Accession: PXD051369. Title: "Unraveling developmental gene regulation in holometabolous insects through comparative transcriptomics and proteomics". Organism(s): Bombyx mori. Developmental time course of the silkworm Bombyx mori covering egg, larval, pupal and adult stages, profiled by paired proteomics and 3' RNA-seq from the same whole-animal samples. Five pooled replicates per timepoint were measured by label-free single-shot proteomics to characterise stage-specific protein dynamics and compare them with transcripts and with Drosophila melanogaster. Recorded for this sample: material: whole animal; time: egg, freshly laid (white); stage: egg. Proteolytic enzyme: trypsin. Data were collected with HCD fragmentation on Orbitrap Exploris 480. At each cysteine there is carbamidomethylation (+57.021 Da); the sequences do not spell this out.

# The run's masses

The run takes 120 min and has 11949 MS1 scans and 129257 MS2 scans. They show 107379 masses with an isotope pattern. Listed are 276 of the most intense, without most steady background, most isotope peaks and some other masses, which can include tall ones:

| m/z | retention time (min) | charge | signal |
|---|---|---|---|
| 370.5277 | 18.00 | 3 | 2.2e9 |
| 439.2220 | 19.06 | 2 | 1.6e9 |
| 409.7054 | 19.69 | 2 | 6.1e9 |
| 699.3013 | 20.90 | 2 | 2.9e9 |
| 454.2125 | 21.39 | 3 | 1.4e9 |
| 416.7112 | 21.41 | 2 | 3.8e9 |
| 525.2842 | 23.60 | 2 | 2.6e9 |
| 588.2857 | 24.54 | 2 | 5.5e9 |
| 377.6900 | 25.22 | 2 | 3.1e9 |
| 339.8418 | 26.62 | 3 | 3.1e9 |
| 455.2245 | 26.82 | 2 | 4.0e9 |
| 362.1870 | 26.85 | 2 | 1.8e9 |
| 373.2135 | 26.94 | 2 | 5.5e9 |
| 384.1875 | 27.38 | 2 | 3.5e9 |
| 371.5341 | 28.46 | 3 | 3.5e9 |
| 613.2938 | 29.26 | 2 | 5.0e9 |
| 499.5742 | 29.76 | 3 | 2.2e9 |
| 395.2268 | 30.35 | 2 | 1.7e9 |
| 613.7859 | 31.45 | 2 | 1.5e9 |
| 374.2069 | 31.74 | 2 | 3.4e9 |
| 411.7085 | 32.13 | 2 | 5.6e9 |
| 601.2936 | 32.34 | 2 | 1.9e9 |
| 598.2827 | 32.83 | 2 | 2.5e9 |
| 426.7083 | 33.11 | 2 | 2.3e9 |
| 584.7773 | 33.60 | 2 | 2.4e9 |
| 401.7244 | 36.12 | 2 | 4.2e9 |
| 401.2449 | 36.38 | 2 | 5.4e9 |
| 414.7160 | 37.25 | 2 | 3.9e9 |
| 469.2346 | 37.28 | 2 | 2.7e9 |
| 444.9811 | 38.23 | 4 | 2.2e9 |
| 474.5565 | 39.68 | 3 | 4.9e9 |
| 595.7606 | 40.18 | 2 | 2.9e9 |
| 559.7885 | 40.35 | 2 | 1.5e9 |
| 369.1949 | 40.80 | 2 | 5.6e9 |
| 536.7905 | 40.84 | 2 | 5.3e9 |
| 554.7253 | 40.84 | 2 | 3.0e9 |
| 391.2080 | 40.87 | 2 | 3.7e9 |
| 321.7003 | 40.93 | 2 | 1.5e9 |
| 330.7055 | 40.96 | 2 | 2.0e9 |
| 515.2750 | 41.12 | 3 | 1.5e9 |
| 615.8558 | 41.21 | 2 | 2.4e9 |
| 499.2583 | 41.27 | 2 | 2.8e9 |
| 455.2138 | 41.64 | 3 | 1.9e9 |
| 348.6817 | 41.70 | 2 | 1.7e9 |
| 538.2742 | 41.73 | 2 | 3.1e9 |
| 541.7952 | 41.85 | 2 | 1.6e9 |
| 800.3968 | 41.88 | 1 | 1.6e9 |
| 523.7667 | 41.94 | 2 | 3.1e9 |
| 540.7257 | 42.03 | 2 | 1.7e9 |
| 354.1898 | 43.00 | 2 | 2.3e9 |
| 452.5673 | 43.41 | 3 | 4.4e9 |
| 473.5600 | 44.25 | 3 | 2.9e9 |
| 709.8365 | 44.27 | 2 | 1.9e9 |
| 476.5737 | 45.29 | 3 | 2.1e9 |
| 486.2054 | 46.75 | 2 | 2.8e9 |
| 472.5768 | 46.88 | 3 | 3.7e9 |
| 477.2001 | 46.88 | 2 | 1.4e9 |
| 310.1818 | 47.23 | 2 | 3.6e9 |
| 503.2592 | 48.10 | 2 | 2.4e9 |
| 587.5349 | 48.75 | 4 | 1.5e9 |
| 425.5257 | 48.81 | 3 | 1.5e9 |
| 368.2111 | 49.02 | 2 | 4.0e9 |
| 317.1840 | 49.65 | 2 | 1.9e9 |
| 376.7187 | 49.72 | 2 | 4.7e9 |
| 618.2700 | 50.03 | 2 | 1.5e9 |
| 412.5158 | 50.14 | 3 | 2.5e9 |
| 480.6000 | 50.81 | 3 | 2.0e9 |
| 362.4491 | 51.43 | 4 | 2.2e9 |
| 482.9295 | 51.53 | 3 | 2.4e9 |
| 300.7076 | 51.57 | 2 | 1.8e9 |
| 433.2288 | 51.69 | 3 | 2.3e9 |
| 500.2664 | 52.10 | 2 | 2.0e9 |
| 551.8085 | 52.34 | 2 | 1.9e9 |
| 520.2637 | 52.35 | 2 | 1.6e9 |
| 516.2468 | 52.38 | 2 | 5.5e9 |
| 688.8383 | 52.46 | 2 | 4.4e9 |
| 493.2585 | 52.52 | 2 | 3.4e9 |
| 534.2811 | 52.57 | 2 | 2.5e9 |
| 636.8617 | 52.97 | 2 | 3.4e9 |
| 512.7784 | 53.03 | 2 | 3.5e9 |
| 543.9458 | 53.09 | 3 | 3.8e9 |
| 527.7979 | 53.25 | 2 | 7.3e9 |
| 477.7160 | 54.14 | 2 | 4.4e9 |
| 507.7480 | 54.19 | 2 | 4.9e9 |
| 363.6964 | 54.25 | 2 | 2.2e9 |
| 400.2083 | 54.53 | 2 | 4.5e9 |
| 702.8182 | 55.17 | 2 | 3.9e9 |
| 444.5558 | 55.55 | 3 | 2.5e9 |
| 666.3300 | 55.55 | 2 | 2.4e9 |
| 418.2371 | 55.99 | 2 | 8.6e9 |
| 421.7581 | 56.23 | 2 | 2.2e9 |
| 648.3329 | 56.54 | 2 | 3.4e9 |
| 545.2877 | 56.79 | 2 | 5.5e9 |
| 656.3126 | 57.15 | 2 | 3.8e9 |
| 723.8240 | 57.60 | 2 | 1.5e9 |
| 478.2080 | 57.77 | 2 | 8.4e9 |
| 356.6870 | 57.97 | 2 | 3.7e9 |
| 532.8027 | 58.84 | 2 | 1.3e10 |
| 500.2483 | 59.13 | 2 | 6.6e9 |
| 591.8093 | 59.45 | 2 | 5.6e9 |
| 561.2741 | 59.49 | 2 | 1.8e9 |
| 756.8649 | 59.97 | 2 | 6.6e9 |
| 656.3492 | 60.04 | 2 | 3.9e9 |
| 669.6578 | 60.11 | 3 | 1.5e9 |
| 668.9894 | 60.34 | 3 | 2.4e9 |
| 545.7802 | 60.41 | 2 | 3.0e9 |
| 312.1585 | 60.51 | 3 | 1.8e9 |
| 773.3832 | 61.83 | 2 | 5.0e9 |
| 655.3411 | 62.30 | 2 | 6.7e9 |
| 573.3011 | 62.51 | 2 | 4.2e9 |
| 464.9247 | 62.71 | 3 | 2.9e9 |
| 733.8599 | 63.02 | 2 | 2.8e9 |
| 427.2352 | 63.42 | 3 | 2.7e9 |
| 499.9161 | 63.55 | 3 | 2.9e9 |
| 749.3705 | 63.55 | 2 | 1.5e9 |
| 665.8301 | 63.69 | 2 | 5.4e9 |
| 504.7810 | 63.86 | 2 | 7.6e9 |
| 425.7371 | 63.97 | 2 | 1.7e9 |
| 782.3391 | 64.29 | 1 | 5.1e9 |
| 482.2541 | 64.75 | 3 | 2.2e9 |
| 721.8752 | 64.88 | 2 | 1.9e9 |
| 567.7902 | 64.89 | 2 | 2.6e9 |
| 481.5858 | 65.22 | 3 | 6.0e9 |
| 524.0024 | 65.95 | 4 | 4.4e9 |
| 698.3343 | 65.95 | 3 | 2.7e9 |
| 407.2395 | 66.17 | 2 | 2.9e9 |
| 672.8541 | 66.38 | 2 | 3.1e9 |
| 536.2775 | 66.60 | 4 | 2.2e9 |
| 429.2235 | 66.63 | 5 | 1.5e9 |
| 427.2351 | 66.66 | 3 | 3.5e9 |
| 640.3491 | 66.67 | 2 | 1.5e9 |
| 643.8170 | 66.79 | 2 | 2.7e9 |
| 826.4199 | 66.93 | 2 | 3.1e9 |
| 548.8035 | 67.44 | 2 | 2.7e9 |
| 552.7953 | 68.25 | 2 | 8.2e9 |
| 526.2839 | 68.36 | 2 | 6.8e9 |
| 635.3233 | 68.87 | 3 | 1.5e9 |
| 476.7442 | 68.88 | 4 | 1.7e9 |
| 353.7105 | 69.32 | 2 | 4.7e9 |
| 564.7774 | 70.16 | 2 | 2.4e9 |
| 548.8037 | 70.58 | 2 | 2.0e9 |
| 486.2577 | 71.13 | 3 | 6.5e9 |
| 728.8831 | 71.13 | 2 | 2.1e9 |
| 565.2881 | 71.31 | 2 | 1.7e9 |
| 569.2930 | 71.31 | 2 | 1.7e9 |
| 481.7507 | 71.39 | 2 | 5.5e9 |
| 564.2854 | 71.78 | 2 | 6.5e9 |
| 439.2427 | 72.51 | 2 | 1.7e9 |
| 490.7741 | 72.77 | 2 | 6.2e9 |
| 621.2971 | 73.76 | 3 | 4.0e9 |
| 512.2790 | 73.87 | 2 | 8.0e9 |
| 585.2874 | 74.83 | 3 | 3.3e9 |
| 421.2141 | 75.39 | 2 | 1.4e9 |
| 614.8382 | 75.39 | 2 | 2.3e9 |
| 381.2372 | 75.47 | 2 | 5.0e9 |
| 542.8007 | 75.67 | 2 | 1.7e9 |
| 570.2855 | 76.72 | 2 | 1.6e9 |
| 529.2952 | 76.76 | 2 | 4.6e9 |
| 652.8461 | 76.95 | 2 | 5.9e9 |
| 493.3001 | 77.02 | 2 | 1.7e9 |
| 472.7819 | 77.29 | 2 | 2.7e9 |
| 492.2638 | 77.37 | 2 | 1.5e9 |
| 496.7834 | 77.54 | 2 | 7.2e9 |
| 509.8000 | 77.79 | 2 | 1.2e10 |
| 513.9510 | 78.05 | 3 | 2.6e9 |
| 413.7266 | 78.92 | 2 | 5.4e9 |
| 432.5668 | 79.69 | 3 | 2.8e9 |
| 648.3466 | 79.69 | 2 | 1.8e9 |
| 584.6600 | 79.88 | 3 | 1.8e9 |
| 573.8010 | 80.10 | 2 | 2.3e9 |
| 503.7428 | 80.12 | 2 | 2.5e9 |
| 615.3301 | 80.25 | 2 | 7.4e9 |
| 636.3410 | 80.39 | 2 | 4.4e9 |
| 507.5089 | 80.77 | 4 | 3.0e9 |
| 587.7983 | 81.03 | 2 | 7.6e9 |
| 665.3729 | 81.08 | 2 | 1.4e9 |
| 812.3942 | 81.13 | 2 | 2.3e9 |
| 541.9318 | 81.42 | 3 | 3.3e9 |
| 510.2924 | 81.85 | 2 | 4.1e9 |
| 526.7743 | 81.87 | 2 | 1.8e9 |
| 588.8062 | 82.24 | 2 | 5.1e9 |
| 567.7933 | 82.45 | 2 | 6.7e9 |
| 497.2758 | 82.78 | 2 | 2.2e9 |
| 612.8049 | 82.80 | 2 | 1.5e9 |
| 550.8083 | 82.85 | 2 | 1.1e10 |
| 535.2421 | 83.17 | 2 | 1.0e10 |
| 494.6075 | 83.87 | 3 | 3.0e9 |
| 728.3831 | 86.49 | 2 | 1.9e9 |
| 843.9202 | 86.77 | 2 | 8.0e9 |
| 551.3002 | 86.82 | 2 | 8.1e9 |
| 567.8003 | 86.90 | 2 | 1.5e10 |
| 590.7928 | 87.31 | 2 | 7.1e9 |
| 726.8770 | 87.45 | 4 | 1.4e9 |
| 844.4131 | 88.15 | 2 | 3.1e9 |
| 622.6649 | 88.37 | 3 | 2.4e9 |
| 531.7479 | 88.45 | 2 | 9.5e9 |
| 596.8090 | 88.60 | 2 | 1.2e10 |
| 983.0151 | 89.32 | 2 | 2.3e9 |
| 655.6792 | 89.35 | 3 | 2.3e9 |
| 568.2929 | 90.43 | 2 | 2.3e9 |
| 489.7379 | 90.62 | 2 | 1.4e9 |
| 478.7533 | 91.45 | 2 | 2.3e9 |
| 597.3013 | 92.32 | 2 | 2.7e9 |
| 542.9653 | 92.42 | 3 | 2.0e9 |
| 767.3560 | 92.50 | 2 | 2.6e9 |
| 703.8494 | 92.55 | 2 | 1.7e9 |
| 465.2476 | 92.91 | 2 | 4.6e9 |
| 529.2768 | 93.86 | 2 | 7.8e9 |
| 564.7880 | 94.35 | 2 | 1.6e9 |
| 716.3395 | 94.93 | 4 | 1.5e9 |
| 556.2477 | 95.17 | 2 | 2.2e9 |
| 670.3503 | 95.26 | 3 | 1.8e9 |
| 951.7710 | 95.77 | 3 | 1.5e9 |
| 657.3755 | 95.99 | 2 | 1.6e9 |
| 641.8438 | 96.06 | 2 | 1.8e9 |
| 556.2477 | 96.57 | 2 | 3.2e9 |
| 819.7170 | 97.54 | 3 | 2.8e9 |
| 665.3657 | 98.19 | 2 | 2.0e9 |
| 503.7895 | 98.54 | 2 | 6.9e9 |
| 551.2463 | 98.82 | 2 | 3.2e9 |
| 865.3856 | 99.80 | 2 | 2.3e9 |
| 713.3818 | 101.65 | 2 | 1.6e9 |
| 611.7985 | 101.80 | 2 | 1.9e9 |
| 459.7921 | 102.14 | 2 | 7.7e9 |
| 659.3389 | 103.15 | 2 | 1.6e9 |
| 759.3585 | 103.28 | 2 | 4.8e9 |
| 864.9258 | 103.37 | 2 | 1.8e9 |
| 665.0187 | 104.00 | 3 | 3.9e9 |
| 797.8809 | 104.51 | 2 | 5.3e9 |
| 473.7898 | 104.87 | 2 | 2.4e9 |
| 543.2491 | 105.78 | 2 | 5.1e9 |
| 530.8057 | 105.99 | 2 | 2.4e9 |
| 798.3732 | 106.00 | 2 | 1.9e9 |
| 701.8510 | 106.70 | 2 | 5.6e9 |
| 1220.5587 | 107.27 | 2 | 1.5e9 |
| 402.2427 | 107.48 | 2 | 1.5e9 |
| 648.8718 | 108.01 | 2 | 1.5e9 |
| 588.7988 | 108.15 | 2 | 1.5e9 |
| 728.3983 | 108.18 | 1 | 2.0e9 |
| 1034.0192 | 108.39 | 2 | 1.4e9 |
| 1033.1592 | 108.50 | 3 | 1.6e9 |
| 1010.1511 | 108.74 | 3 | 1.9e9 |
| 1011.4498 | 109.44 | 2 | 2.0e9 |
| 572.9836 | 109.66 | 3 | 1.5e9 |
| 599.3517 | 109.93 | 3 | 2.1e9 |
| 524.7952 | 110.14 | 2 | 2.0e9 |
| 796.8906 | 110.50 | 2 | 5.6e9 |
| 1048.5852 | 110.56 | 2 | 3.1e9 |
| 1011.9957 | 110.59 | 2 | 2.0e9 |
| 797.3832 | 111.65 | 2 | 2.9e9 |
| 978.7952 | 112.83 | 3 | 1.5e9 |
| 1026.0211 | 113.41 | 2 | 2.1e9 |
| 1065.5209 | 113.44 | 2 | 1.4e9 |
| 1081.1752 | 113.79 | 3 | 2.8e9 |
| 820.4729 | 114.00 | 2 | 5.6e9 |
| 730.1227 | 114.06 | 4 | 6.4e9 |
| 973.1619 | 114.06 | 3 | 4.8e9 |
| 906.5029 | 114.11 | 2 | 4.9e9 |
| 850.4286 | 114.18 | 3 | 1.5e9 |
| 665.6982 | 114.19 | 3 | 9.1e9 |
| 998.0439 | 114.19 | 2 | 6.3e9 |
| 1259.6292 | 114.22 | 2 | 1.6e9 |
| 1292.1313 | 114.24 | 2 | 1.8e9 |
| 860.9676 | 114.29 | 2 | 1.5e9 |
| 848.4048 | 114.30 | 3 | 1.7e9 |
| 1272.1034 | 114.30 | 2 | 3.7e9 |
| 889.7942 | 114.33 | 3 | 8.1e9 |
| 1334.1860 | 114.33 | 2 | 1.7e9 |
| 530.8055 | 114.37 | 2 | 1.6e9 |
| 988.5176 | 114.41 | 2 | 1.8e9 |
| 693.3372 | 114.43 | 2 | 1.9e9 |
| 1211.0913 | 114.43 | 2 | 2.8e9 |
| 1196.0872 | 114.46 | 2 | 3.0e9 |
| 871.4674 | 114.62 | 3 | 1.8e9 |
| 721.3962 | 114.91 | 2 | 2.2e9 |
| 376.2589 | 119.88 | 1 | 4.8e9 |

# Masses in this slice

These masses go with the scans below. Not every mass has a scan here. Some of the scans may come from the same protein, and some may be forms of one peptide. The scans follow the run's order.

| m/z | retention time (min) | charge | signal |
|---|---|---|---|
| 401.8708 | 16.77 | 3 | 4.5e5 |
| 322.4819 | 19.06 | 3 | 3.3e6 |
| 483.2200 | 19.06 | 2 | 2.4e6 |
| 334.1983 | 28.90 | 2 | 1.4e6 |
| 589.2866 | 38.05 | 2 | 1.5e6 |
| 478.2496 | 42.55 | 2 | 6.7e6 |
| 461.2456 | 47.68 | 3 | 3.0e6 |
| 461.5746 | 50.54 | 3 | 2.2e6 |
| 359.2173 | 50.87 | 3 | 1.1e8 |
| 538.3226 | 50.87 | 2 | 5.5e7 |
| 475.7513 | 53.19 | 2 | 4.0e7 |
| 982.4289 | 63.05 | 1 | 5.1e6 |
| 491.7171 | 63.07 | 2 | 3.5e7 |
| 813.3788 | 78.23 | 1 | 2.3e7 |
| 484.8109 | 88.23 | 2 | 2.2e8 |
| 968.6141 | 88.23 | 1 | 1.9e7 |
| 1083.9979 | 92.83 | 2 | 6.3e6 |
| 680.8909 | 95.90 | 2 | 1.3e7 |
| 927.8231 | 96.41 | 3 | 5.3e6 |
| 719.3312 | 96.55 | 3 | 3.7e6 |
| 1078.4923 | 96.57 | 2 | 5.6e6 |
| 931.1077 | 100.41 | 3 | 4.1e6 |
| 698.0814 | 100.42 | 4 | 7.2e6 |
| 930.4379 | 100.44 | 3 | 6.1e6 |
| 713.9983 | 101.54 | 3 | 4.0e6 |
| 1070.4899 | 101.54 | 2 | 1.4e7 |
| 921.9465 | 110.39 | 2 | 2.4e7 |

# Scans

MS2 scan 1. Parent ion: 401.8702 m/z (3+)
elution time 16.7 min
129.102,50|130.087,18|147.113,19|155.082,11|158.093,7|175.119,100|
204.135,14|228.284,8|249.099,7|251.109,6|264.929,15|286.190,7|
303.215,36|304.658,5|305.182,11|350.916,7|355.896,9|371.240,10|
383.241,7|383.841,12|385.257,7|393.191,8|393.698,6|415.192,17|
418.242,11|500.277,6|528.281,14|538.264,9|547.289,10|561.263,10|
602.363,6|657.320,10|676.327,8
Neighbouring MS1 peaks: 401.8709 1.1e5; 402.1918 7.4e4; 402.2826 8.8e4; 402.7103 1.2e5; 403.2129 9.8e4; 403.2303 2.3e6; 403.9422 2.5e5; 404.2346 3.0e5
Top hit: EREIEEDKR (confident)
Fragment annotation:
y_1: 175.119
y_2: 303.215
y_3: 418.242
y_4: 547.289
y_5: 676.327
b_3: 415.192
b_4: 528.281
b_5: 657.320
y_1-NH3: 158.093
y_2-NH3: 286.190

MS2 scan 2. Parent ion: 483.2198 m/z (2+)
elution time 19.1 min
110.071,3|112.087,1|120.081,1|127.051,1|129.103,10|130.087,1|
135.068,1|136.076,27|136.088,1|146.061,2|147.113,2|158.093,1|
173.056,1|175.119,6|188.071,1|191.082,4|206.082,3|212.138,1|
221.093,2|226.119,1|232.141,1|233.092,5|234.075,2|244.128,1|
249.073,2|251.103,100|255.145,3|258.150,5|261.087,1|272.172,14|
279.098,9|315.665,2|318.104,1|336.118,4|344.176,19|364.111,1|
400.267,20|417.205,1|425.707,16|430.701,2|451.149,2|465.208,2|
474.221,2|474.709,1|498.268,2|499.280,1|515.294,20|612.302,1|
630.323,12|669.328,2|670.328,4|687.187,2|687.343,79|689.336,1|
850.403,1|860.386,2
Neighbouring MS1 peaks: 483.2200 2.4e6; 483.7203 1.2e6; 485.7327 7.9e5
Top hit: DYGDDKPR (confident)
Fragment annotation:
y_1: 175.119
y_2: 272.172
y_3: 400.267
y_4: 515.294
y_4++: 258.150
y_5: 630.323
y_5++: 315.665
y_6: 687.343
y_6++: 344.176
y_7: 850.403
y_7++: 425.707
b_2: 279.098
b_3: 336.118
b_4: 451.149
y_1-NH3: 158.093
y_2-NH3: 255.145
y_4-NH3: 498.268
y_6-H2O: 669.328
b_2-H2O: 261.087
a_2: 251.103
prec-NH3++: 474.709
internal GD: 173.056
internal YG: 221.093
internal DK: 244.128
immonium R-NH3: 112.087
immonium Y: 136.076

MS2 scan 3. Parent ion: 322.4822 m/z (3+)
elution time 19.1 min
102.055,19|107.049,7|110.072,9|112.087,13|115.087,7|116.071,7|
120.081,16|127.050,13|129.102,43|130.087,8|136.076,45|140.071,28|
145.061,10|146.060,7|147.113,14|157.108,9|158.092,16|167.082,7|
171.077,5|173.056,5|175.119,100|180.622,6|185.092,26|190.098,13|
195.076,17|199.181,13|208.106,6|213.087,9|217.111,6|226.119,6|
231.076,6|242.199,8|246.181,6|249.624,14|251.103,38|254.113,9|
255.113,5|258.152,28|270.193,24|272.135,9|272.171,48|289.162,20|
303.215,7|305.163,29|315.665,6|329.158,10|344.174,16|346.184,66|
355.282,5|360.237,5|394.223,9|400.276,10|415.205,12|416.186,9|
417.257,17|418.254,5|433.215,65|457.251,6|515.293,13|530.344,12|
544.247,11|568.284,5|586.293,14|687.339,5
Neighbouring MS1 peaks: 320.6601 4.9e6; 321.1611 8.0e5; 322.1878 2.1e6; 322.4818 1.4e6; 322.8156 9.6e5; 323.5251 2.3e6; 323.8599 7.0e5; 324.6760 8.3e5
Same neutral mass as scan 2, at another charge and at about the same time. Recurring here: that scan's y_1, y_2, y_4, y_4++, y_5++, y_6 and y_6++.
Top hit: DYGDDKPR (confident)
Fragment annotation:
y_1: 175.119
y_2: 272.171
y_4: 515.293
y_4++: 258.152
y_5++: 315.665
y_6: 687.339
y_6++: 344.174
y_1-H2O: 157.108
y_1-NH3: 158.092
a_2: 251.103
immonium R-NH3: 112.087
immonium Y: 136.076

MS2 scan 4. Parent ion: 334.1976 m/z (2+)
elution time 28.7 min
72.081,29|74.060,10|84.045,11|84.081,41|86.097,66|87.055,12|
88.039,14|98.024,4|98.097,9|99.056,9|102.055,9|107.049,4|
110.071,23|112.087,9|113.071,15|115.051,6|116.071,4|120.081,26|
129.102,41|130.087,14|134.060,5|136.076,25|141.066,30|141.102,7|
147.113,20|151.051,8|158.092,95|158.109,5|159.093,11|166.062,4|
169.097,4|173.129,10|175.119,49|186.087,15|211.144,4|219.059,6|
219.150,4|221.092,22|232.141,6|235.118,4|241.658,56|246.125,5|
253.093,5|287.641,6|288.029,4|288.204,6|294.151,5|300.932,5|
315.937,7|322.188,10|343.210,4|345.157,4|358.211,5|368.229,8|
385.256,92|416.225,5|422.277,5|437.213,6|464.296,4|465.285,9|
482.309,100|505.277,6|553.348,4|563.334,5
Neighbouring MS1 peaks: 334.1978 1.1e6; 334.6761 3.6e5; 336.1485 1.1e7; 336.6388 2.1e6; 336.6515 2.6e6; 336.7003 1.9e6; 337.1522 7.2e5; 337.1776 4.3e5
Top hit: unassigned

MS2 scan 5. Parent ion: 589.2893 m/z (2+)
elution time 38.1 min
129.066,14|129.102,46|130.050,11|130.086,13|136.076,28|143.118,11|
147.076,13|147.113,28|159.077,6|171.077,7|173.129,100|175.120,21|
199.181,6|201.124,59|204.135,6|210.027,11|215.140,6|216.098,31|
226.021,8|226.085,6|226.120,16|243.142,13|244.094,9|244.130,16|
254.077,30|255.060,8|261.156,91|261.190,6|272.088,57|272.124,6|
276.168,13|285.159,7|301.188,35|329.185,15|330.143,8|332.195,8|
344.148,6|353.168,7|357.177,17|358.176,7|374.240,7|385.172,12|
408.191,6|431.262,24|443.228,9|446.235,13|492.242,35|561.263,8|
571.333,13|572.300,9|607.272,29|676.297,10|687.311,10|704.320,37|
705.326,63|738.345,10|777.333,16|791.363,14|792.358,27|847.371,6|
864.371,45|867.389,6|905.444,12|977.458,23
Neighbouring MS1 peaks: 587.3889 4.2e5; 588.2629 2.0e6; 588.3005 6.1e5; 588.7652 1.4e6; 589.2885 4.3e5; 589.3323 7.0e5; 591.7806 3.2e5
Top hit: SIISTDDNNAK (probable)
Fragment annotation:
y_1: 147.113
y_3: 332.195
y_4: 446.235
y_5: 561.263
y_6: 676.297
y_7: 777.333
y_8: 864.371
y_9: 977.458
b_2: 201.124
y_1-H2O: 129.102
y_1-NH3: 130.086
a_2: 173.129

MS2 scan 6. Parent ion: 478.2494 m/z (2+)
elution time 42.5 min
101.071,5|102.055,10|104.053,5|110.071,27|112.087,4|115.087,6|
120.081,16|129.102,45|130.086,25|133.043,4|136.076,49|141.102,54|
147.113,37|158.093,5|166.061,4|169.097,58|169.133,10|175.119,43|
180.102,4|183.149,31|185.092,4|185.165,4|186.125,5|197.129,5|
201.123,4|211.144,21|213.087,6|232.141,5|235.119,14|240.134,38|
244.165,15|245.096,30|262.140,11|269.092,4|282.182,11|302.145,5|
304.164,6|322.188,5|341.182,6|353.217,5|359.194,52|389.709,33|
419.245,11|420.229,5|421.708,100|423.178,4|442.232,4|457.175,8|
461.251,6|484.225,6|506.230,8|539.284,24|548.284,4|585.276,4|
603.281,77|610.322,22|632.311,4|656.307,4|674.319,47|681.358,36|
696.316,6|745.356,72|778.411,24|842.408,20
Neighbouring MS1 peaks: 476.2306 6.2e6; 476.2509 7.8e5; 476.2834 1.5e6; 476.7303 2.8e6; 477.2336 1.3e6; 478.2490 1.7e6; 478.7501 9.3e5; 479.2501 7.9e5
Top hit: LPAAPM[Oxidation]PDK (confident)
Fragment annotation:
y_1: 147.113
y_2: 262.140
y_3: 359.194
y_4: 506.230
y_5: 603.281
y_5++: 302.145
y_6: 674.319
y_7: 745.356
y_8: 842.408
y_8++: 421.708
b_2: 211.144
b_3: 282.182
b_4: 353.217
y_1-H2O: 129.102
y_1-NH3: 130.086
y_3-H2O: 341.182
y_4-CH4SO: 442.232
y_5-CH4SO: 539.284
y_5-H2O: 585.276
y_6-CH4SO: 610.322
y_6-H2O: 656.307
y_7-CH4SO: 681.358
y_8-CH4SO: 778.411
y_8-CH4SO++: 389.709
a_2: 183.149
internal PA-CO: 141.102
internal PA: 169.097
internal PD-CO: 185.092
internal PD: 213.087
internal PAA: 240.134
internal PM[Oxidation]: 245.096
internal PM[Oxidation]PD: 457.175
internal PAAPM[Oxidation]: 484.225
immonium M: 104.053

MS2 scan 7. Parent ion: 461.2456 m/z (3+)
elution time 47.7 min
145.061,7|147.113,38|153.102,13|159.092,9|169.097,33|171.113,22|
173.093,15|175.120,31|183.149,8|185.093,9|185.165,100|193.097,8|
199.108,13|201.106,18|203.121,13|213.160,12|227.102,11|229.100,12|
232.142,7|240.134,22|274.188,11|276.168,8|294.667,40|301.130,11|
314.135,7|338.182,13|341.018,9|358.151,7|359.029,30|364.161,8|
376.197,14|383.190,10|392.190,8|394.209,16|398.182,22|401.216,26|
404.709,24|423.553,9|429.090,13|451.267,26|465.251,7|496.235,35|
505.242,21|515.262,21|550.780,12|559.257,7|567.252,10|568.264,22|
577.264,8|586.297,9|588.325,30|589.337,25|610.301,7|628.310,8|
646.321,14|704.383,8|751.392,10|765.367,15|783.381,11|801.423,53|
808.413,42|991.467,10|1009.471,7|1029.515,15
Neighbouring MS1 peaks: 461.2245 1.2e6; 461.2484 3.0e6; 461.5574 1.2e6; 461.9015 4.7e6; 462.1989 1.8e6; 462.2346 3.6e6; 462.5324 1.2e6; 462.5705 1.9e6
Top hit: LPAAPMPDKNATR (confident)
Fragment annotation:
y_1: 175.120
y_2: 276.168
y_5: 589.337
y_7: 801.423
y_7++: 401.216
y_9: 1029.515
y_9++: 515.262
y_10++: 550.780
y_11++: 586.297
y_12+++: 423.553
a_2: 183.149
Probable second peptide in the scan: IGYHLYR [z=2] - b_2 171.113, y_2 338.182, y_3 451.267, y_4 588.325, y_5 751.392, y_6 808.413

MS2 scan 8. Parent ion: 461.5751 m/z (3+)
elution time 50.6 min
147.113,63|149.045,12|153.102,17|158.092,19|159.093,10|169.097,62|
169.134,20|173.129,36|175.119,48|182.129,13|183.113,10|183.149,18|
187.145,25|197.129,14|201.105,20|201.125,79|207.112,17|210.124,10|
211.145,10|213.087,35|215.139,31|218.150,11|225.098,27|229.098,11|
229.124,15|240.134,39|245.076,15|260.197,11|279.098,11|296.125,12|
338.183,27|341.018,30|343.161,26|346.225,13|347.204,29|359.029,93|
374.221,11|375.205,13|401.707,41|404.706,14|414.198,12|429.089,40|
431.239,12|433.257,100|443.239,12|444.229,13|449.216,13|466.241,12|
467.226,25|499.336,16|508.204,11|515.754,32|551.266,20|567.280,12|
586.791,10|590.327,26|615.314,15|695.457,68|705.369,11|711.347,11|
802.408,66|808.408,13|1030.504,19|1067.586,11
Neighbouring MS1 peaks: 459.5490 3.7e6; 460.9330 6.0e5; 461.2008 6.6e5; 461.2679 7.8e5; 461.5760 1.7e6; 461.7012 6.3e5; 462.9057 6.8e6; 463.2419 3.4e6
Relative to scan 7, the neutral mass is about 0.99 Da heavier. Shared peaks include scan 7's y_1. Moved by the same mass, divided by the ion's charge: that scan's y_5 to 590.327, y_7 to 802.408, y_7++ to 401.707, y_9 to 1030.504, y_9++ to 515.754.
Top hit: LPAAPMPDKN[Deamidated]ATR (confident)
Fragment annotation:
y_1: 175.119
y_3: 347.204
y_5: 590.327
y_7: 802.408
y_7++: 401.707
y_8++: 467.226
y_9: 1030.504
y_9++: 515.754
y_11++: 586.791
b_2: 211.145
y_1-NH3: 158.092
a_2: 183.149
internal PAA: 240.134

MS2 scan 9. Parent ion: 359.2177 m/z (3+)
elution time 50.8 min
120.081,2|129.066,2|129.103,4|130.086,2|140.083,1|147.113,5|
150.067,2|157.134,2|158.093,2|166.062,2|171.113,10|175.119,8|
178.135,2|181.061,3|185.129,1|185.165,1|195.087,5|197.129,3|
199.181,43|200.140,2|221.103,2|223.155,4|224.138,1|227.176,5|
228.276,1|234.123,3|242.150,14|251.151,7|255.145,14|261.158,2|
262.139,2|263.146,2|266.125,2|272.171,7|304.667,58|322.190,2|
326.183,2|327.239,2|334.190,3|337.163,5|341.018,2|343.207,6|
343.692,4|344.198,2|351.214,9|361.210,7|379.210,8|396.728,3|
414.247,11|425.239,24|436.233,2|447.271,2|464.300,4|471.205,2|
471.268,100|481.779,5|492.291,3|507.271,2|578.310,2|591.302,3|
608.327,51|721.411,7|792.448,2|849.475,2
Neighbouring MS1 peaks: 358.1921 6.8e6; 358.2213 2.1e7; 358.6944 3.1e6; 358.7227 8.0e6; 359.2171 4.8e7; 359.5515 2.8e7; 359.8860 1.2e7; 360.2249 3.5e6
Top hit: LLGALHGAAPR (confident)
Fragment annotation:
y_1: 175.119
y_2: 272.171
y_3: 343.207
y_4: 414.247
y_5: 471.268
y_6: 608.327
y_6++: 304.667
y_7: 721.411
y_7++: 361.210
y_8: 792.448
y_8++: 396.728
y_9: 849.475
y_9++: 425.239
y_10++: 481.779
b_2: 227.176
y_1-NH3: 158.093
y_2-NH3: 255.145
y_3-NH3: 326.183
y_6-NH3: 591.302
a_2: 199.181
internal GA: 129.066
internal AL-CO: 157.134
internal LG: 171.113
internal AL: 185.129
internal HG: 195.087
internal LH-CO: 223.155
internal LGA: 242.150
internal LH: 251.151
internal HGA: 266.125
internal ALH: 322.190
internal HGAA: 337.163
internal GALH: 379.210

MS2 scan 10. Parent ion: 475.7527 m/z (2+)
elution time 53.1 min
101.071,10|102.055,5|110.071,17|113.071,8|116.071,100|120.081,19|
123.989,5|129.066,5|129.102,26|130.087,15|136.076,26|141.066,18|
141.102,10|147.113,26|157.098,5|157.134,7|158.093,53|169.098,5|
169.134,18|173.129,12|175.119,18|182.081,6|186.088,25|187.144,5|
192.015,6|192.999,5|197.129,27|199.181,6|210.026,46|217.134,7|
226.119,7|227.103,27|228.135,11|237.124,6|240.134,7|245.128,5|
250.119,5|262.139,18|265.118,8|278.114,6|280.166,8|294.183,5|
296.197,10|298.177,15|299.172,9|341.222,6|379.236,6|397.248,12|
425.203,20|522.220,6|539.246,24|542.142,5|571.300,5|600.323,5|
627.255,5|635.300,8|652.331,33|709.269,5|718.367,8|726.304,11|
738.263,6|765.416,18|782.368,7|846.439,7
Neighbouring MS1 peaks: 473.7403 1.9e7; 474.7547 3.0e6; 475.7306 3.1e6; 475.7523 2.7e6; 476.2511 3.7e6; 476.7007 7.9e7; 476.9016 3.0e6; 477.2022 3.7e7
Top hit: NALLNYDK (confident)
Fragment annotation:
y_1: 147.113
y_2: 262.139
y_3: 425.203
y_4: 539.246
y_5: 652.331
y_6: 765.416
b_2: 186.088
b_3: 299.172
y_1-H2O: 129.102
y_1-NH3: 130.087
y_4-NH3: 522.220
y_5-NH3: 635.300
a_2: 158.093
internal LLN: 341.222
immonium Y: 136.076

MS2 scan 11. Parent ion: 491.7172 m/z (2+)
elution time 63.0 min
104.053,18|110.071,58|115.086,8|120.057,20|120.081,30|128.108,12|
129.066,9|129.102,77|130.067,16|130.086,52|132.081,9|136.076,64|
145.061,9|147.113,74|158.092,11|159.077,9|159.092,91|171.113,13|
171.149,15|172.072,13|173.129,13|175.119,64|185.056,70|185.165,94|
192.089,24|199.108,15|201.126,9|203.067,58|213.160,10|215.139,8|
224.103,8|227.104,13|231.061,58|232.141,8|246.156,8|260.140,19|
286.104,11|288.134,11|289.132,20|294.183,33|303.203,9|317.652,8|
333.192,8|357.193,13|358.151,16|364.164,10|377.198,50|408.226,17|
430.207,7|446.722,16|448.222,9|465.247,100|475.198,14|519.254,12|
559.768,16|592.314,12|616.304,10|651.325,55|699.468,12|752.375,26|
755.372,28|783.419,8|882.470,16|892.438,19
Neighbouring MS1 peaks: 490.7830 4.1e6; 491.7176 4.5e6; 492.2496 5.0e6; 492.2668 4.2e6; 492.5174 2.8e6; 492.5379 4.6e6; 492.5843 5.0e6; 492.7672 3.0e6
Top hit: DDTWGNFK (confident)
Fragment annotation:
y_1: 147.113
y_2: 294.183
y_3: 408.226
y_4: 465.247
y_5: 651.325
y_6: 752.375
b_2: 231.061
y_1-H2O: 129.102
y_1-NH3: 130.086
y_4-NH3: 448.222
y_5-NH3++: 317.652
a_2: 203.067
internal WGN: 358.151
immonium F: 120.081
immonium W: 159.092

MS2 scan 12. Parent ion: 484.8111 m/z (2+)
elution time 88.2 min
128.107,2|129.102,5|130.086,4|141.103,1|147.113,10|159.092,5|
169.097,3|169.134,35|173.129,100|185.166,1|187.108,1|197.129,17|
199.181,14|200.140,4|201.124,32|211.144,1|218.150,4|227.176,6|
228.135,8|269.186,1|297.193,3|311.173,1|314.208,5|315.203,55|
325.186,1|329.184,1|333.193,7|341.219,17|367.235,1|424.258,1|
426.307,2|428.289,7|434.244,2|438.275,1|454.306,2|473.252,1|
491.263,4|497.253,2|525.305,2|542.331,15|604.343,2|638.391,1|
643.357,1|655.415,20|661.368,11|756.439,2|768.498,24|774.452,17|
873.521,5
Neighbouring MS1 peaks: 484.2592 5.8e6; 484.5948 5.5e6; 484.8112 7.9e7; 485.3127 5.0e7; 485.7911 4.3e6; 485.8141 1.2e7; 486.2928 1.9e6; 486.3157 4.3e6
Top hit: SLLINLPAK (confident)
Fragment annotation:
y_1: 147.113
y_2: 218.150
y_3: 315.203
y_4: 428.289
y_5: 542.331
y_6: 655.415
y_7: 768.498
b_2: 201.124
b_3: 314.208
y_1-H2O: 129.102
y_1-NH3: 130.086
y_2-H2O: 200.140
y_3-H2O: 297.193
y_5-NH3: 525.305
y_6-NH3: 638.391
a_2: 173.129
internal PA-CO: 141.103
internal PA: 169.097
internal LL-CO: 199.181
internal LP: 211.144
internal LL: 227.176
internal IN: 228.135
internal NLP: 325.186
internal LIN: 341.219
internal INLP: 438.275
internal LLIN: 454.306

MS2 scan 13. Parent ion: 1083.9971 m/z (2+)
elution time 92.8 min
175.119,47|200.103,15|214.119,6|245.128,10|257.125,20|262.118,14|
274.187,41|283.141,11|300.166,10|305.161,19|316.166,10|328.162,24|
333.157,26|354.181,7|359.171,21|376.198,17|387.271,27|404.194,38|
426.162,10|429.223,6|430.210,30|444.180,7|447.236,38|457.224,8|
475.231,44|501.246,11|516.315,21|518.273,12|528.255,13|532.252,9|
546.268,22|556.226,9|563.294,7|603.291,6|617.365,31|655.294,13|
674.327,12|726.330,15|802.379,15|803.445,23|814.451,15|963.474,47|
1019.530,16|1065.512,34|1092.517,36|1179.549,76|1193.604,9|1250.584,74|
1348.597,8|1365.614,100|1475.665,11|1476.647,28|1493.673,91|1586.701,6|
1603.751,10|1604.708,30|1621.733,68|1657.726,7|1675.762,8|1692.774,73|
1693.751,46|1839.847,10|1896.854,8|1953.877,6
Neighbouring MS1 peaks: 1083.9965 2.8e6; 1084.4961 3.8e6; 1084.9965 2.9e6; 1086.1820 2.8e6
Top hit: AAAGGFAQQDASECWTEIVR (confident)
Fragment annotation:
y_1: 175.119
y_2: 274.187
y_3: 387.271
y_4: 516.315
y_5: 617.365
y_6: 803.445
y_7: 963.474
y_8: 1092.517
y_9: 1179.549
y_10: 1250.584
y_11: 1365.614
y_12: 1493.673
y_13: 1621.733
y_14: 1692.774
y_15: 1839.847
y_16: 1896.854
y_17: 1953.877
b_3: 214.119
b_5: 328.162
b_6: 475.231
b_7: 546.268
b_8: 674.327
b_9: 802.379
y_11-NH3: 1348.597
y_12-H2O: 1475.665
y_12-NH3: 1476.647
y_13-NH3: 1604.708
b_6-H2O: 457.224
b_7-H2O: 528.255
a_5: 300.166
a_6: 447.236
a_7: 518.273
internal AQ: 200.103
internal QQ: 257.125
internal GGF: 262.118
internal AGGF: 333.157
internal GFAQ: 404.194

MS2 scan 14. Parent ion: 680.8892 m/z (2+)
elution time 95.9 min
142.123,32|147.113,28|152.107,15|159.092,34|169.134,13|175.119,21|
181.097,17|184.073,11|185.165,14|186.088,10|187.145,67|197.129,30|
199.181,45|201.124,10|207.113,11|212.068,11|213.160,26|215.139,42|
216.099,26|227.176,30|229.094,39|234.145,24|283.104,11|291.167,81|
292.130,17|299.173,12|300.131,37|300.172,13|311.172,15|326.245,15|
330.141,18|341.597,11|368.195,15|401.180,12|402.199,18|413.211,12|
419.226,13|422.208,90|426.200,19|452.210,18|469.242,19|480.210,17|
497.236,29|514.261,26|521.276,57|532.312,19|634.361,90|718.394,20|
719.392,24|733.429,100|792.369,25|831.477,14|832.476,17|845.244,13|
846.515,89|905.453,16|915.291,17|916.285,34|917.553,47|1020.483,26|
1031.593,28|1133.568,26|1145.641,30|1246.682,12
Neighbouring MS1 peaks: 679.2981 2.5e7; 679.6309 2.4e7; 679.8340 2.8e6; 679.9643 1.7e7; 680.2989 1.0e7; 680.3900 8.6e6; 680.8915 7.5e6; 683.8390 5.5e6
Top hit: LTNNALVLVMGSK selected as M+1 (confident)
Fragment annotation:
y_1: 147.113
y_2: 234.145
y_3: 291.167
y_4: 422.208
y_5: 521.276
y_6: 634.361
y_7: 733.429
y_8: 846.515
y_9: 917.553
y_10: 1031.593
y_11: 1145.641
y_12: 1246.682
b_2: 215.139
b_5: 514.261
b_2-H2O: 197.129
b_3-H2O: 311.172
b_4-NH3: 426.200
b_5-NH3: 497.236
a_2: 187.145
internal LV-CO: 185.165
internal NA: 186.088
internal LV: 213.160
internal TN: 216.099
internal NN: 229.094
internal NAL: 299.173
internal NNA: 300.131
internal LVL: 326.245
internal TNN: 330.141
internal TNNA: 401.180

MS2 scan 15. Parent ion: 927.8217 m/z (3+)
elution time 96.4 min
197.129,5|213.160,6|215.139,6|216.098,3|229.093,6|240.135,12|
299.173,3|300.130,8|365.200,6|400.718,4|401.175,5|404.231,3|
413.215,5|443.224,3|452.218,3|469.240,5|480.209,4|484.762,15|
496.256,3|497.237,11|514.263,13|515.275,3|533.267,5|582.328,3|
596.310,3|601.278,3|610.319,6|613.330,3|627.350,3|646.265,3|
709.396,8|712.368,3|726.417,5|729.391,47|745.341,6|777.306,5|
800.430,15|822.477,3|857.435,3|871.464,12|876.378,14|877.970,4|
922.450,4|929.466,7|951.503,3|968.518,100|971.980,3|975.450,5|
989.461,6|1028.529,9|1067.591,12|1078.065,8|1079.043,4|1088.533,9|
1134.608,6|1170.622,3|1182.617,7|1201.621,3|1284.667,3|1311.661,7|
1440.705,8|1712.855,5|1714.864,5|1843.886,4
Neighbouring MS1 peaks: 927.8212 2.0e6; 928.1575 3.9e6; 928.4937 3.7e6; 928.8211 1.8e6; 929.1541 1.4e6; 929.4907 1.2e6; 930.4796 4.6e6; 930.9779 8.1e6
Top hit: LTNNALVLVMGSKEEDVPAAPVEQTR (confident)
Fragment annotation:
y_3: 404.231
y_4: 533.267
y_6: 729.391
y_6++: 365.200
y_7: 800.430
y_7++: 400.718
y_8: 871.464
y_9: 968.518
y_9++: 484.762
y_10: 1067.591
y_11: 1182.617
y_12: 1311.661
y_13: 1440.705
y_16: 1712.855
y_17: 1843.886
y_17++: 922.450
y_18++: 971.980
y_19++: 1028.529
y_20++: 1078.065
y_21++: 1134.608
b_2: 215.139
b_4: 443.224
b_5: 514.263
b_6: 627.350
b_7: 726.417
b_16: 1714.864
y_6-NH3: 712.368
y_9-NH3: 951.503
b_2-H2O: 197.129
b_5-H2O: 496.256
b_5-NH3: 497.237
b_6-NH3: 610.319
b_7-NH3: 709.396
b_8-NH3: 822.477
internal LV: 213.160
internal TN: 216.098
internal NN: 229.093
internal PAA: 240.135
internal NAL: 299.173
internal NNA: 300.130
internal NNAL: 413.215

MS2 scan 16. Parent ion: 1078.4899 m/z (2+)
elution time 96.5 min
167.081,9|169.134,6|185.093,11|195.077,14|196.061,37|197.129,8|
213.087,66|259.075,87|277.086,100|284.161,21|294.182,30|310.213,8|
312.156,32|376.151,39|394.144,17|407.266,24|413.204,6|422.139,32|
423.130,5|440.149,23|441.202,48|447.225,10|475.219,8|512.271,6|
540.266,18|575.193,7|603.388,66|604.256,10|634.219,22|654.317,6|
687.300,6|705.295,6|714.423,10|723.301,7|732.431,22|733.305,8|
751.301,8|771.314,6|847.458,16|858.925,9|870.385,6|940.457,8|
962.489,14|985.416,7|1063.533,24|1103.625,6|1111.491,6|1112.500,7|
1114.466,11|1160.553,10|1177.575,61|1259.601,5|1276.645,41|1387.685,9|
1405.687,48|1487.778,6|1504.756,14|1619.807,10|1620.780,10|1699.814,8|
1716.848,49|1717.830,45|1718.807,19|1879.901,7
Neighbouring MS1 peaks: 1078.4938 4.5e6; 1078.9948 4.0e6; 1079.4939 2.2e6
Top hit: EM[Oxidation]YPDVEVNTDDEPVLFK (confident)
Fragment annotation:
y_2: 294.182
y_3: 407.266
y_5: 603.388
y_6: 732.431
y_7: 847.458
y_8: 962.489
y_9: 1063.533
y_10: 1177.575
y_11: 1276.645
y_12: 1405.687
y_13: 1504.756
y_15: 1716.848
y_15++: 858.925
y_16: 1879.901
y_16++: 940.457
b_2: 277.086
b_3: 440.149
b_6: 751.301
y_6-H2O: 714.423
y_10-NH3: 1160.553
y_12-H2O: 1387.685
y_15-NH3: 1699.814
b_2-CH4SO: 213.087
b_2-H2O: 259.075
b_3-CH4SO: 376.151
b_3-H2O: 422.139
b_5-H2O: 634.219
b_6-CH4SO: 687.300
a_6: 723.301
internal PV-CO: 169.134
internal PV: 197.129
internal PVL: 310.213
internal PDV: 312.156
internal PDVE: 441.202
internal YPDV: 475.219
internal PDVEV: 540.266

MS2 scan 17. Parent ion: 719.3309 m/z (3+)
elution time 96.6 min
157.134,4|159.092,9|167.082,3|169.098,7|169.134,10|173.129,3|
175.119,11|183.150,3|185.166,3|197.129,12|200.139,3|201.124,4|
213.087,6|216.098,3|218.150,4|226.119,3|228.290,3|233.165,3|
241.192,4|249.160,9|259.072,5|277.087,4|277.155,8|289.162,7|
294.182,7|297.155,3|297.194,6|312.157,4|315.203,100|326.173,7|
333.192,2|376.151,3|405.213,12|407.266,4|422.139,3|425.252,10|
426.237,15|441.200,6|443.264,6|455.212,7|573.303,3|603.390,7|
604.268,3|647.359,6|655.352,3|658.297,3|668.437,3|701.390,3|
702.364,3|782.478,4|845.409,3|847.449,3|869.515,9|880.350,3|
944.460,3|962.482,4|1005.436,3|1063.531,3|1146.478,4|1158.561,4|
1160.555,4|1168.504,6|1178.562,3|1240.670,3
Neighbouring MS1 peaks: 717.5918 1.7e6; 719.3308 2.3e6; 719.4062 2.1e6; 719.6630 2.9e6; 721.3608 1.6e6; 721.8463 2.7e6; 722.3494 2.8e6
Same neutral mass as scan 16, at another charge and at about the same time. The peaks in common include that scan's b_2, y_2, y_3, y_5, y_7, y_8 and y_9.
Top hit: EM[Oxidation]YPDVEVNTDDEPVLFK (probable)
Fragment annotation:
y_2: 294.182
y_3: 407.266
y_5: 603.390
y_7: 847.449
y_8: 962.482
y_9: 1063.531
b_2: 277.087
b_7: 880.350
y_2-NH3: 277.155
y_8-H2O: 944.460
y_10-NH3: 1160.555
b_2-CH4SO: 213.087
b_2-H2O: 259.072
b_3-CH4SO: 376.151
b_3-H2O: 422.139

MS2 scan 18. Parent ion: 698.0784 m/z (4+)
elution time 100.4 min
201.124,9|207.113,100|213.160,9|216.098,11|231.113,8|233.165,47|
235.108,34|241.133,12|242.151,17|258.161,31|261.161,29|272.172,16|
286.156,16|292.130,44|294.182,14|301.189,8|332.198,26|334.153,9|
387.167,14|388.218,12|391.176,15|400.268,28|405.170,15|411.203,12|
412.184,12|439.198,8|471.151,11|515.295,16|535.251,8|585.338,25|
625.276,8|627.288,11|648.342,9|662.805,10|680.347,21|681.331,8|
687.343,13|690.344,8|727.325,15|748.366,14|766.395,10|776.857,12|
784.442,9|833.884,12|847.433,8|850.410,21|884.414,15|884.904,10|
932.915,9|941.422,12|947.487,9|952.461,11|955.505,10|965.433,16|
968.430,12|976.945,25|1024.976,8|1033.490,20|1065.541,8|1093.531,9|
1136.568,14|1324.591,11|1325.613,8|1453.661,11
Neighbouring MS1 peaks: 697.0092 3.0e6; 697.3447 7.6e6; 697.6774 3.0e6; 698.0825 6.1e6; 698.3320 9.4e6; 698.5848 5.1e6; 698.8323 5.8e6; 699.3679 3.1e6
Compared with scan 2, the neutral mass is about 1823.86 Da heavier. Recurring here: scan 2's y_2, y_3, y_4, y_6 and y_7.
Top hit: SFGFWVLANTNVEACKDYGDDKPR (confident)
Fragment annotation:
y_2: 272.172
y_3: 400.268
y_4: 515.295
y_6: 687.343
y_7: 850.410
y_8: 965.433
y_9: 1093.531
y_10++: 627.288
y_11: 1324.591
y_11++: 662.805
y_12: 1453.661
y_12++: 727.325
y_13++: 776.857
y_14++: 833.884
y_15++: 884.414
y_16++: 941.422
y_17++: 976.945
y_18++: 1033.490
b_2: 235.108
b_3: 292.130
b_4: 439.198
b_5: 625.276
y_16-NH3++: 932.915
y_17-NH3++: 968.430
y_18-NH3++: 1024.976
a_2: 207.113
a_4: 411.203
internal VL: 213.160
internal NT: 216.098
internal WV-CO: 258.161
internal WV: 286.156
internal FW: 334.153
internal GFW: 391.176

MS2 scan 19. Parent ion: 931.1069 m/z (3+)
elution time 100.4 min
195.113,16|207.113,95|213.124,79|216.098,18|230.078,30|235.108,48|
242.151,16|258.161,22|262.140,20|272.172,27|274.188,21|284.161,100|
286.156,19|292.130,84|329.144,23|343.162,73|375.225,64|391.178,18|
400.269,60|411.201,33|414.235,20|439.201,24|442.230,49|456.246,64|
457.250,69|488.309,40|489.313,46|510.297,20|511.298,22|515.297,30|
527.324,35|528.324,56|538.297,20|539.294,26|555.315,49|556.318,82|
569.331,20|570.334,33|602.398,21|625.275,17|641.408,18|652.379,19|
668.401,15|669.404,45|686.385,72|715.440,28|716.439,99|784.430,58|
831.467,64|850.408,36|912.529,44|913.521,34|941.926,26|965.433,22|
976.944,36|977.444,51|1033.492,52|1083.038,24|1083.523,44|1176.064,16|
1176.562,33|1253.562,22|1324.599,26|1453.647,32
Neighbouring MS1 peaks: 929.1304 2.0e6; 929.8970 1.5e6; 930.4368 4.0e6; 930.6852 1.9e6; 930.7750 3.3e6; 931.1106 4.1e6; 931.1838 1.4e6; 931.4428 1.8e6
Top hit: SFGFWVLANTNVEACKDYGDDKPR selected as M+2 (confident)
Fragment annotation:
y_2: 272.172
y_3: 400.269
y_4: 515.297
y_7: 850.408
y_8: 965.433
y_10: 1253.562
y_11: 1324.599
y_12: 1453.647
y_17++: 976.944
y_18++: 1033.492
y_19++: 1083.038
y_20++: 1176.064
b_2: 235.108
b_3: 292.130
b_4: 439.201
b_5: 625.275
a_2: 207.113
a_4: 411.201
internal NVE: 343.162
internal GFW: 391.178
y_17++ M+1: 977.444
y_20++ M+1: 1176.562

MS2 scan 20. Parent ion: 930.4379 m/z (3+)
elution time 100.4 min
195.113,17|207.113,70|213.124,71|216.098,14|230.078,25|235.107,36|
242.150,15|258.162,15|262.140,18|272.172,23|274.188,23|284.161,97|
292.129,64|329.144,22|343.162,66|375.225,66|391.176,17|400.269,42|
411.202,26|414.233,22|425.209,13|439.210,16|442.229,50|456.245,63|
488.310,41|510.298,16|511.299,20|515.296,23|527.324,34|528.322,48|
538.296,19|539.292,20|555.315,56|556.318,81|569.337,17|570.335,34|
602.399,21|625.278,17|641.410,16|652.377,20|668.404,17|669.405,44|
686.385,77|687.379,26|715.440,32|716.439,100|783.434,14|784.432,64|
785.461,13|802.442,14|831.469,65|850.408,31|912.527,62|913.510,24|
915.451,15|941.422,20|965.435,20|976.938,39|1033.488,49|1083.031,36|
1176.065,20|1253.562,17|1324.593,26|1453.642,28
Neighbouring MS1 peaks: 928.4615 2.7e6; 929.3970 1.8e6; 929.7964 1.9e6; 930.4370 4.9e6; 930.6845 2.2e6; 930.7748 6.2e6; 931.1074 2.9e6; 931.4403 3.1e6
The same neutral mass as scan 18, at another charge and at about the same time. The peaks in common include that scan's y_4, y_7, y_8, y_11, y_12, y_16++, y_17++ and y_18++.
Top hit: SFGFWVLANTNVEACKDYGDDKPR (confident)
Fragment annotation:
y_2: 272.172
y_3: 400.269
y_4: 515.296
y_7: 850.408
y_8: 965.435
y_10: 1253.562
y_11: 1324.593
y_12: 1453.642
y_16++: 941.422
y_17++: 976.938
y_18++: 1033.488
y_19++: 1083.031
y_20++: 1176.065
b_2: 235.107
b_3: 292.129
b_5: 625.278
a_2: 207.113
internal NVE: 343.162
internal GFW: 391.176

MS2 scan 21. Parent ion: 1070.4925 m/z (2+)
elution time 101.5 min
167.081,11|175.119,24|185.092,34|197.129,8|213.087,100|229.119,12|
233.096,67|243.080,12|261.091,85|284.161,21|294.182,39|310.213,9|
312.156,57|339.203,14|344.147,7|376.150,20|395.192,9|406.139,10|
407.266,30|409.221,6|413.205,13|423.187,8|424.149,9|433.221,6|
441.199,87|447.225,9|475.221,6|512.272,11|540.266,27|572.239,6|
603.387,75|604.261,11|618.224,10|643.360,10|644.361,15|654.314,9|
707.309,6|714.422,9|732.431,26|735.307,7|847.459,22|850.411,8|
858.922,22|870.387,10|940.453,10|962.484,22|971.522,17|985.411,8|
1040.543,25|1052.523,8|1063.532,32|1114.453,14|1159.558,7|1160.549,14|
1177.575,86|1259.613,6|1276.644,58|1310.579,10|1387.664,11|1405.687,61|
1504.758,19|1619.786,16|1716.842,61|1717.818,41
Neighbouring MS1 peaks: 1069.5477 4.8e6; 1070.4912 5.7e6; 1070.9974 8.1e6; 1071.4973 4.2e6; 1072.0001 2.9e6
Against scan 16, the neutral mass is about 15.99 Da lighter. Shared peaks include that scan's y_9, y_10, y_11, y_12, y_13, y_15, y_15++ and y_16++. Moved by the same mass: scan 16's b_2 to 261.091, b_6 to 735.307.
Top hit: EMYPDVEVNTDDEPVLFK (confident)
Fragment annotation:
y_2: 294.182
y_3: 407.266
y_5: 603.387
y_6: 732.431
y_7: 847.459
y_8: 962.484
y_9: 1063.532
y_10: 1177.575
y_11: 1276.644
y_12: 1405.687
y_13: 1504.758
y_14: 1619.786
y_15: 1716.842
y_15++: 858.922
y_16++: 940.453
b_2: 261.091
b_6: 735.307
y_6-H2O: 714.422
y_10-H2O: 1159.558
y_10-NH3: 1160.549
y_11-NH3: 1259.613
y_15-NH3++: 850.411
b_2-H2O: 243.080
b_3-H2O: 406.139
b_5-H2O: 618.224
a_2: 233.096
a_6: 707.309
internal PD-CO: 185.092
internal PV: 197.129
internal PD: 213.087
internal VE: 229.119
internal PVL: 310.213
internal PDV: 312.156
internal DVE: 344.147
internal YPD: 376.150
internal PDVE: 441.199
internal YPDV: 475.221
internal PDVEV: 540.266
internal PDVEVN: 654.314

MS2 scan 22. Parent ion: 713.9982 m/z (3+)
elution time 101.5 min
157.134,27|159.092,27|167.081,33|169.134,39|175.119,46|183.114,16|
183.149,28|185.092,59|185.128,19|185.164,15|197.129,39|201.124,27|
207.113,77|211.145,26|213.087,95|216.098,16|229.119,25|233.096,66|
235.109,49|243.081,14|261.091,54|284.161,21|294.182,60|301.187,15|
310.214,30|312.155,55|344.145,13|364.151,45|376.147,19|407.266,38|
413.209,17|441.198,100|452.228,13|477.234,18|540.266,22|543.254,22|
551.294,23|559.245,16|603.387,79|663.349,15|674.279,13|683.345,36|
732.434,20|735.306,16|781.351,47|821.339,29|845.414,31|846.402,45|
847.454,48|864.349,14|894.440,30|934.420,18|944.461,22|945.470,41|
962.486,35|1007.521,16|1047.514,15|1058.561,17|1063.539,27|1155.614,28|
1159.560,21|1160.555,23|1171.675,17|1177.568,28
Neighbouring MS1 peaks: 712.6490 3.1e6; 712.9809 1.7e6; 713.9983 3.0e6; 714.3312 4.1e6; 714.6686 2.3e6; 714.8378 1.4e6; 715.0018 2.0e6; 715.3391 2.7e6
The same neutral mass as scan 21, at another charge and at about the same time. The peaks in common include scan 21's y_2, y_3, y_5, y_6, y_7, y_8, y_9 and y_10.
Top hit: EMYPDVEVNTDDEPVLFK (confident)
Fragment annotation:
y_2: 294.182
y_3: 407.266
y_5: 603.387
y_6: 732.434
y_7: 847.454
y_8: 962.486
y_9: 1063.539
y_10: 1177.568
b_2: 261.091
b_6: 735.306
b_7: 864.349
y_8-H2O: 944.461
y_8-NH3: 945.470
y_10-H2O: 1159.560
y_10-NH3: 1160.555
b_2-H2O: 243.081
a_2: 233.096
internal PVL: 310.214
internal PDV: 312.155
internal DVE: 344.145
internal PDVE: 441.198
internal PDVEV: 540.266

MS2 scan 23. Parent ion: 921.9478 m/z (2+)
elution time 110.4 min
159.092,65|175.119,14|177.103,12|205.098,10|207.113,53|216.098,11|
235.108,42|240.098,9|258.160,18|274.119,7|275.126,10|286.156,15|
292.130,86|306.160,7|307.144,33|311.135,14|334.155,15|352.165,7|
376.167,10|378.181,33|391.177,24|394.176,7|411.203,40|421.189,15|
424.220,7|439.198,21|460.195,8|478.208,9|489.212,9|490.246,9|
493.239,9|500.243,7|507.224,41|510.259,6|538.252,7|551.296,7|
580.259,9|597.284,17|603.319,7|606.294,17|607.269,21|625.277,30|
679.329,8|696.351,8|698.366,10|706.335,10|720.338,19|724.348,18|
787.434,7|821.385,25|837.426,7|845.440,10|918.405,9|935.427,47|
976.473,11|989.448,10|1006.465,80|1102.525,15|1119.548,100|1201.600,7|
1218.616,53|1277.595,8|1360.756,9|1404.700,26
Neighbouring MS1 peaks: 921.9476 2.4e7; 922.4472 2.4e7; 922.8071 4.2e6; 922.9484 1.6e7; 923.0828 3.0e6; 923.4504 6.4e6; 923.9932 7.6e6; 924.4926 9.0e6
Relative to scan 18, the neutral mass is about 946.40 Da lighter. The peaks in common include that scan's b_2, b_3, b_4 and b_5. Shifted by that mass: that scan's y_11 to 378.181 (y_3 here).
Top hit: SFGFWVLANTNVEACK (confident)
Fragment annotation:
y_2: 307.144
y_3: 378.181
y_4: 507.224
y_5: 606.294
y_6: 720.338
y_7: 821.385
y_8: 935.427
y_9: 1006.465
y_10: 1119.548
y_11: 1218.616
y_12: 1404.700
b_2: 235.108
b_3: 292.130
b_4: 439.198
b_5: 625.277
b_6: 724.348
b_7: 837.426
y_4-H2O: 489.212
y_8-NH3: 918.405
y_10-NH3: 1102.525
y_11-NH3: 1201.600
b_3-H2O: 274.119
b_4-H2O: 421.189
b_5-H2O: 607.269
b_6-H2O: 706.335
a_2: 207.113
a_4: 411.203
a_5: 597.284
a_6: 696.351
internal FG-CO: 177.103
internal FG: 205.098
internal NT: 216.098
internal WV-CO: 258.160
internal WV: 286.156
internal FW-CO: 306.160
internal FW: 334.155
internal FGF: 352.165
internal GFW: 391.177
internal GFWV: 490.246
immonium W: 159.092

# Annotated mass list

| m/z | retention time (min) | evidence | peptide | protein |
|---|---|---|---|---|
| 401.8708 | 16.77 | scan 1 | EREIEEDKR | Heparanase (A0A8R1WL61) |
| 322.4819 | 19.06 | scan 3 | DYGDDKPR | Heparanase (A0A8R1WL61) |
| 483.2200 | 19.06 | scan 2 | DYGDDKPR | Heparanase (A0A8R1WL61) |
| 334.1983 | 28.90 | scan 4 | unassigned | - |
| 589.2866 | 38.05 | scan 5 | SIISTDDNNAK | Heparanase (A0A8R1WL61) |
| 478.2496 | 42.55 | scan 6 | LPAAPM[Oxidation]PDK | Ubiquitin carboxyl-terminal hydrolase (A0A8R2R0M3) |
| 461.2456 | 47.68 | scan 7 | LPAAPMPDKNATR | Ubiquitin carboxyl-terminal hydrolase (A0A8R2R0M3) |
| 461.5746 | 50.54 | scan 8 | LPAAPMPDKN[Deamidated]ATR | Ubiquitin carboxyl-terminal hydrolase (A0A8R2R0M3) |
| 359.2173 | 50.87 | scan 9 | LLGALHGAAPR | Ubiquitin carboxyl-terminal hydrolase (A0A8R2R0M3) |
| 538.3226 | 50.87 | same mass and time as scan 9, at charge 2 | LLGALHGAAPR | Ubiquitin carboxyl-terminal hydrolase (A0A8R2R0M3) |
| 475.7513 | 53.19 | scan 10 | NALLNYDK | Ubiquitin carboxyl-terminal hydrolase (A0A8R2R0M3) |
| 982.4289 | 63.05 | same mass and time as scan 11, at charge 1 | DDTWGNFK | Ubiquitin carboxyl-terminal hydrolase (A0A8R2R0M3) |
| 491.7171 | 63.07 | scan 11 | DDTWGNFK | Ubiquitin carboxyl-terminal hydrolase (A0A8R2R0M3) |
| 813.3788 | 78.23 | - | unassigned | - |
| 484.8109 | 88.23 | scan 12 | SLLINLPAK | Heparanase (A0A8R1WL61) |
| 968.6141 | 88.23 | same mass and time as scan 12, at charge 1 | SLLINLPAK | Heparanase (A0A8R1WL61) |
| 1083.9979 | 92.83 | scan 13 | AAAGGFAQQDASECWTEIVR | Ubiquitin carboxyl-terminal hydrolase (A0A8R2R0M3) |
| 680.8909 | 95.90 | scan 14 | LTNNALVLVMGSK selected as M+1 | Ubiquitin carboxyl-terminal hydrolase (A0A8R2R0M3) |
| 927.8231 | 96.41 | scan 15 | LTNNALVLVMGSKEEDVPAAPVEQTR | Ubiquitin carboxyl-terminal hydrolase (A0A8R2R0M3) |
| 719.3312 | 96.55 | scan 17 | EM[Oxidation]YPDVEVNTDDEPVLFK | Ubiquitin carboxyl-terminal hydrolase (A0A8R2R0M3) |
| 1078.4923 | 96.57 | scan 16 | EM[Oxidation]YPDVEVNTDDEPVLFK | Ubiquitin carboxyl-terminal hydrolase (A0A8R2R0M3) |
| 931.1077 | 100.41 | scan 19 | SFGFWVLANTNVEACKDYGDDKPR selected as M+2 | Heparanase (A0A8R1WL61) |
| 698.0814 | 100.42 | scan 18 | SFGFWVLANTNVEACKDYGDDKPR | Heparanase (A0A8R1WL61) |
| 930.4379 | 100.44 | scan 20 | SFGFWVLANTNVEACKDYGDDKPR | Heparanase (A0A8R1WL61) |
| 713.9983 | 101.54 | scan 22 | EMYPDVEVNTDDEPVLFK | Ubiquitin carboxyl-terminal hydrolase (A0A8R2R0M3) |
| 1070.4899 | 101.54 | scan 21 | EMYPDVEVNTDDEPVLFK | Ubiquitin carboxyl-terminal hydrolase (A0A8R2R0M3) |
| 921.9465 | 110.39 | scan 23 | SFGFWVLANTNVEACK | Heparanase (A0A8R1WL61) |

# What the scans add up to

- Scans 1, 2, 3, 5, 12, 18, 19, 20 and 23: 6 peptides of Heparanase (A0A8R1WL61). These scans cover residues 419-451, 467-477 and 516-524 of its 698 residues.
- Scans 6, 7, 8, 9, 10, 11, 13, 14, 15, 16, 17, 21 and 22: 9 peptides of Ubiquitin carboxyl-terminal hydrolase (A0A8R2R0M3). These scans cover residues 27-44, 69-102, 146-153, 190-200, 205-224 and 230-242 of its 517 residues.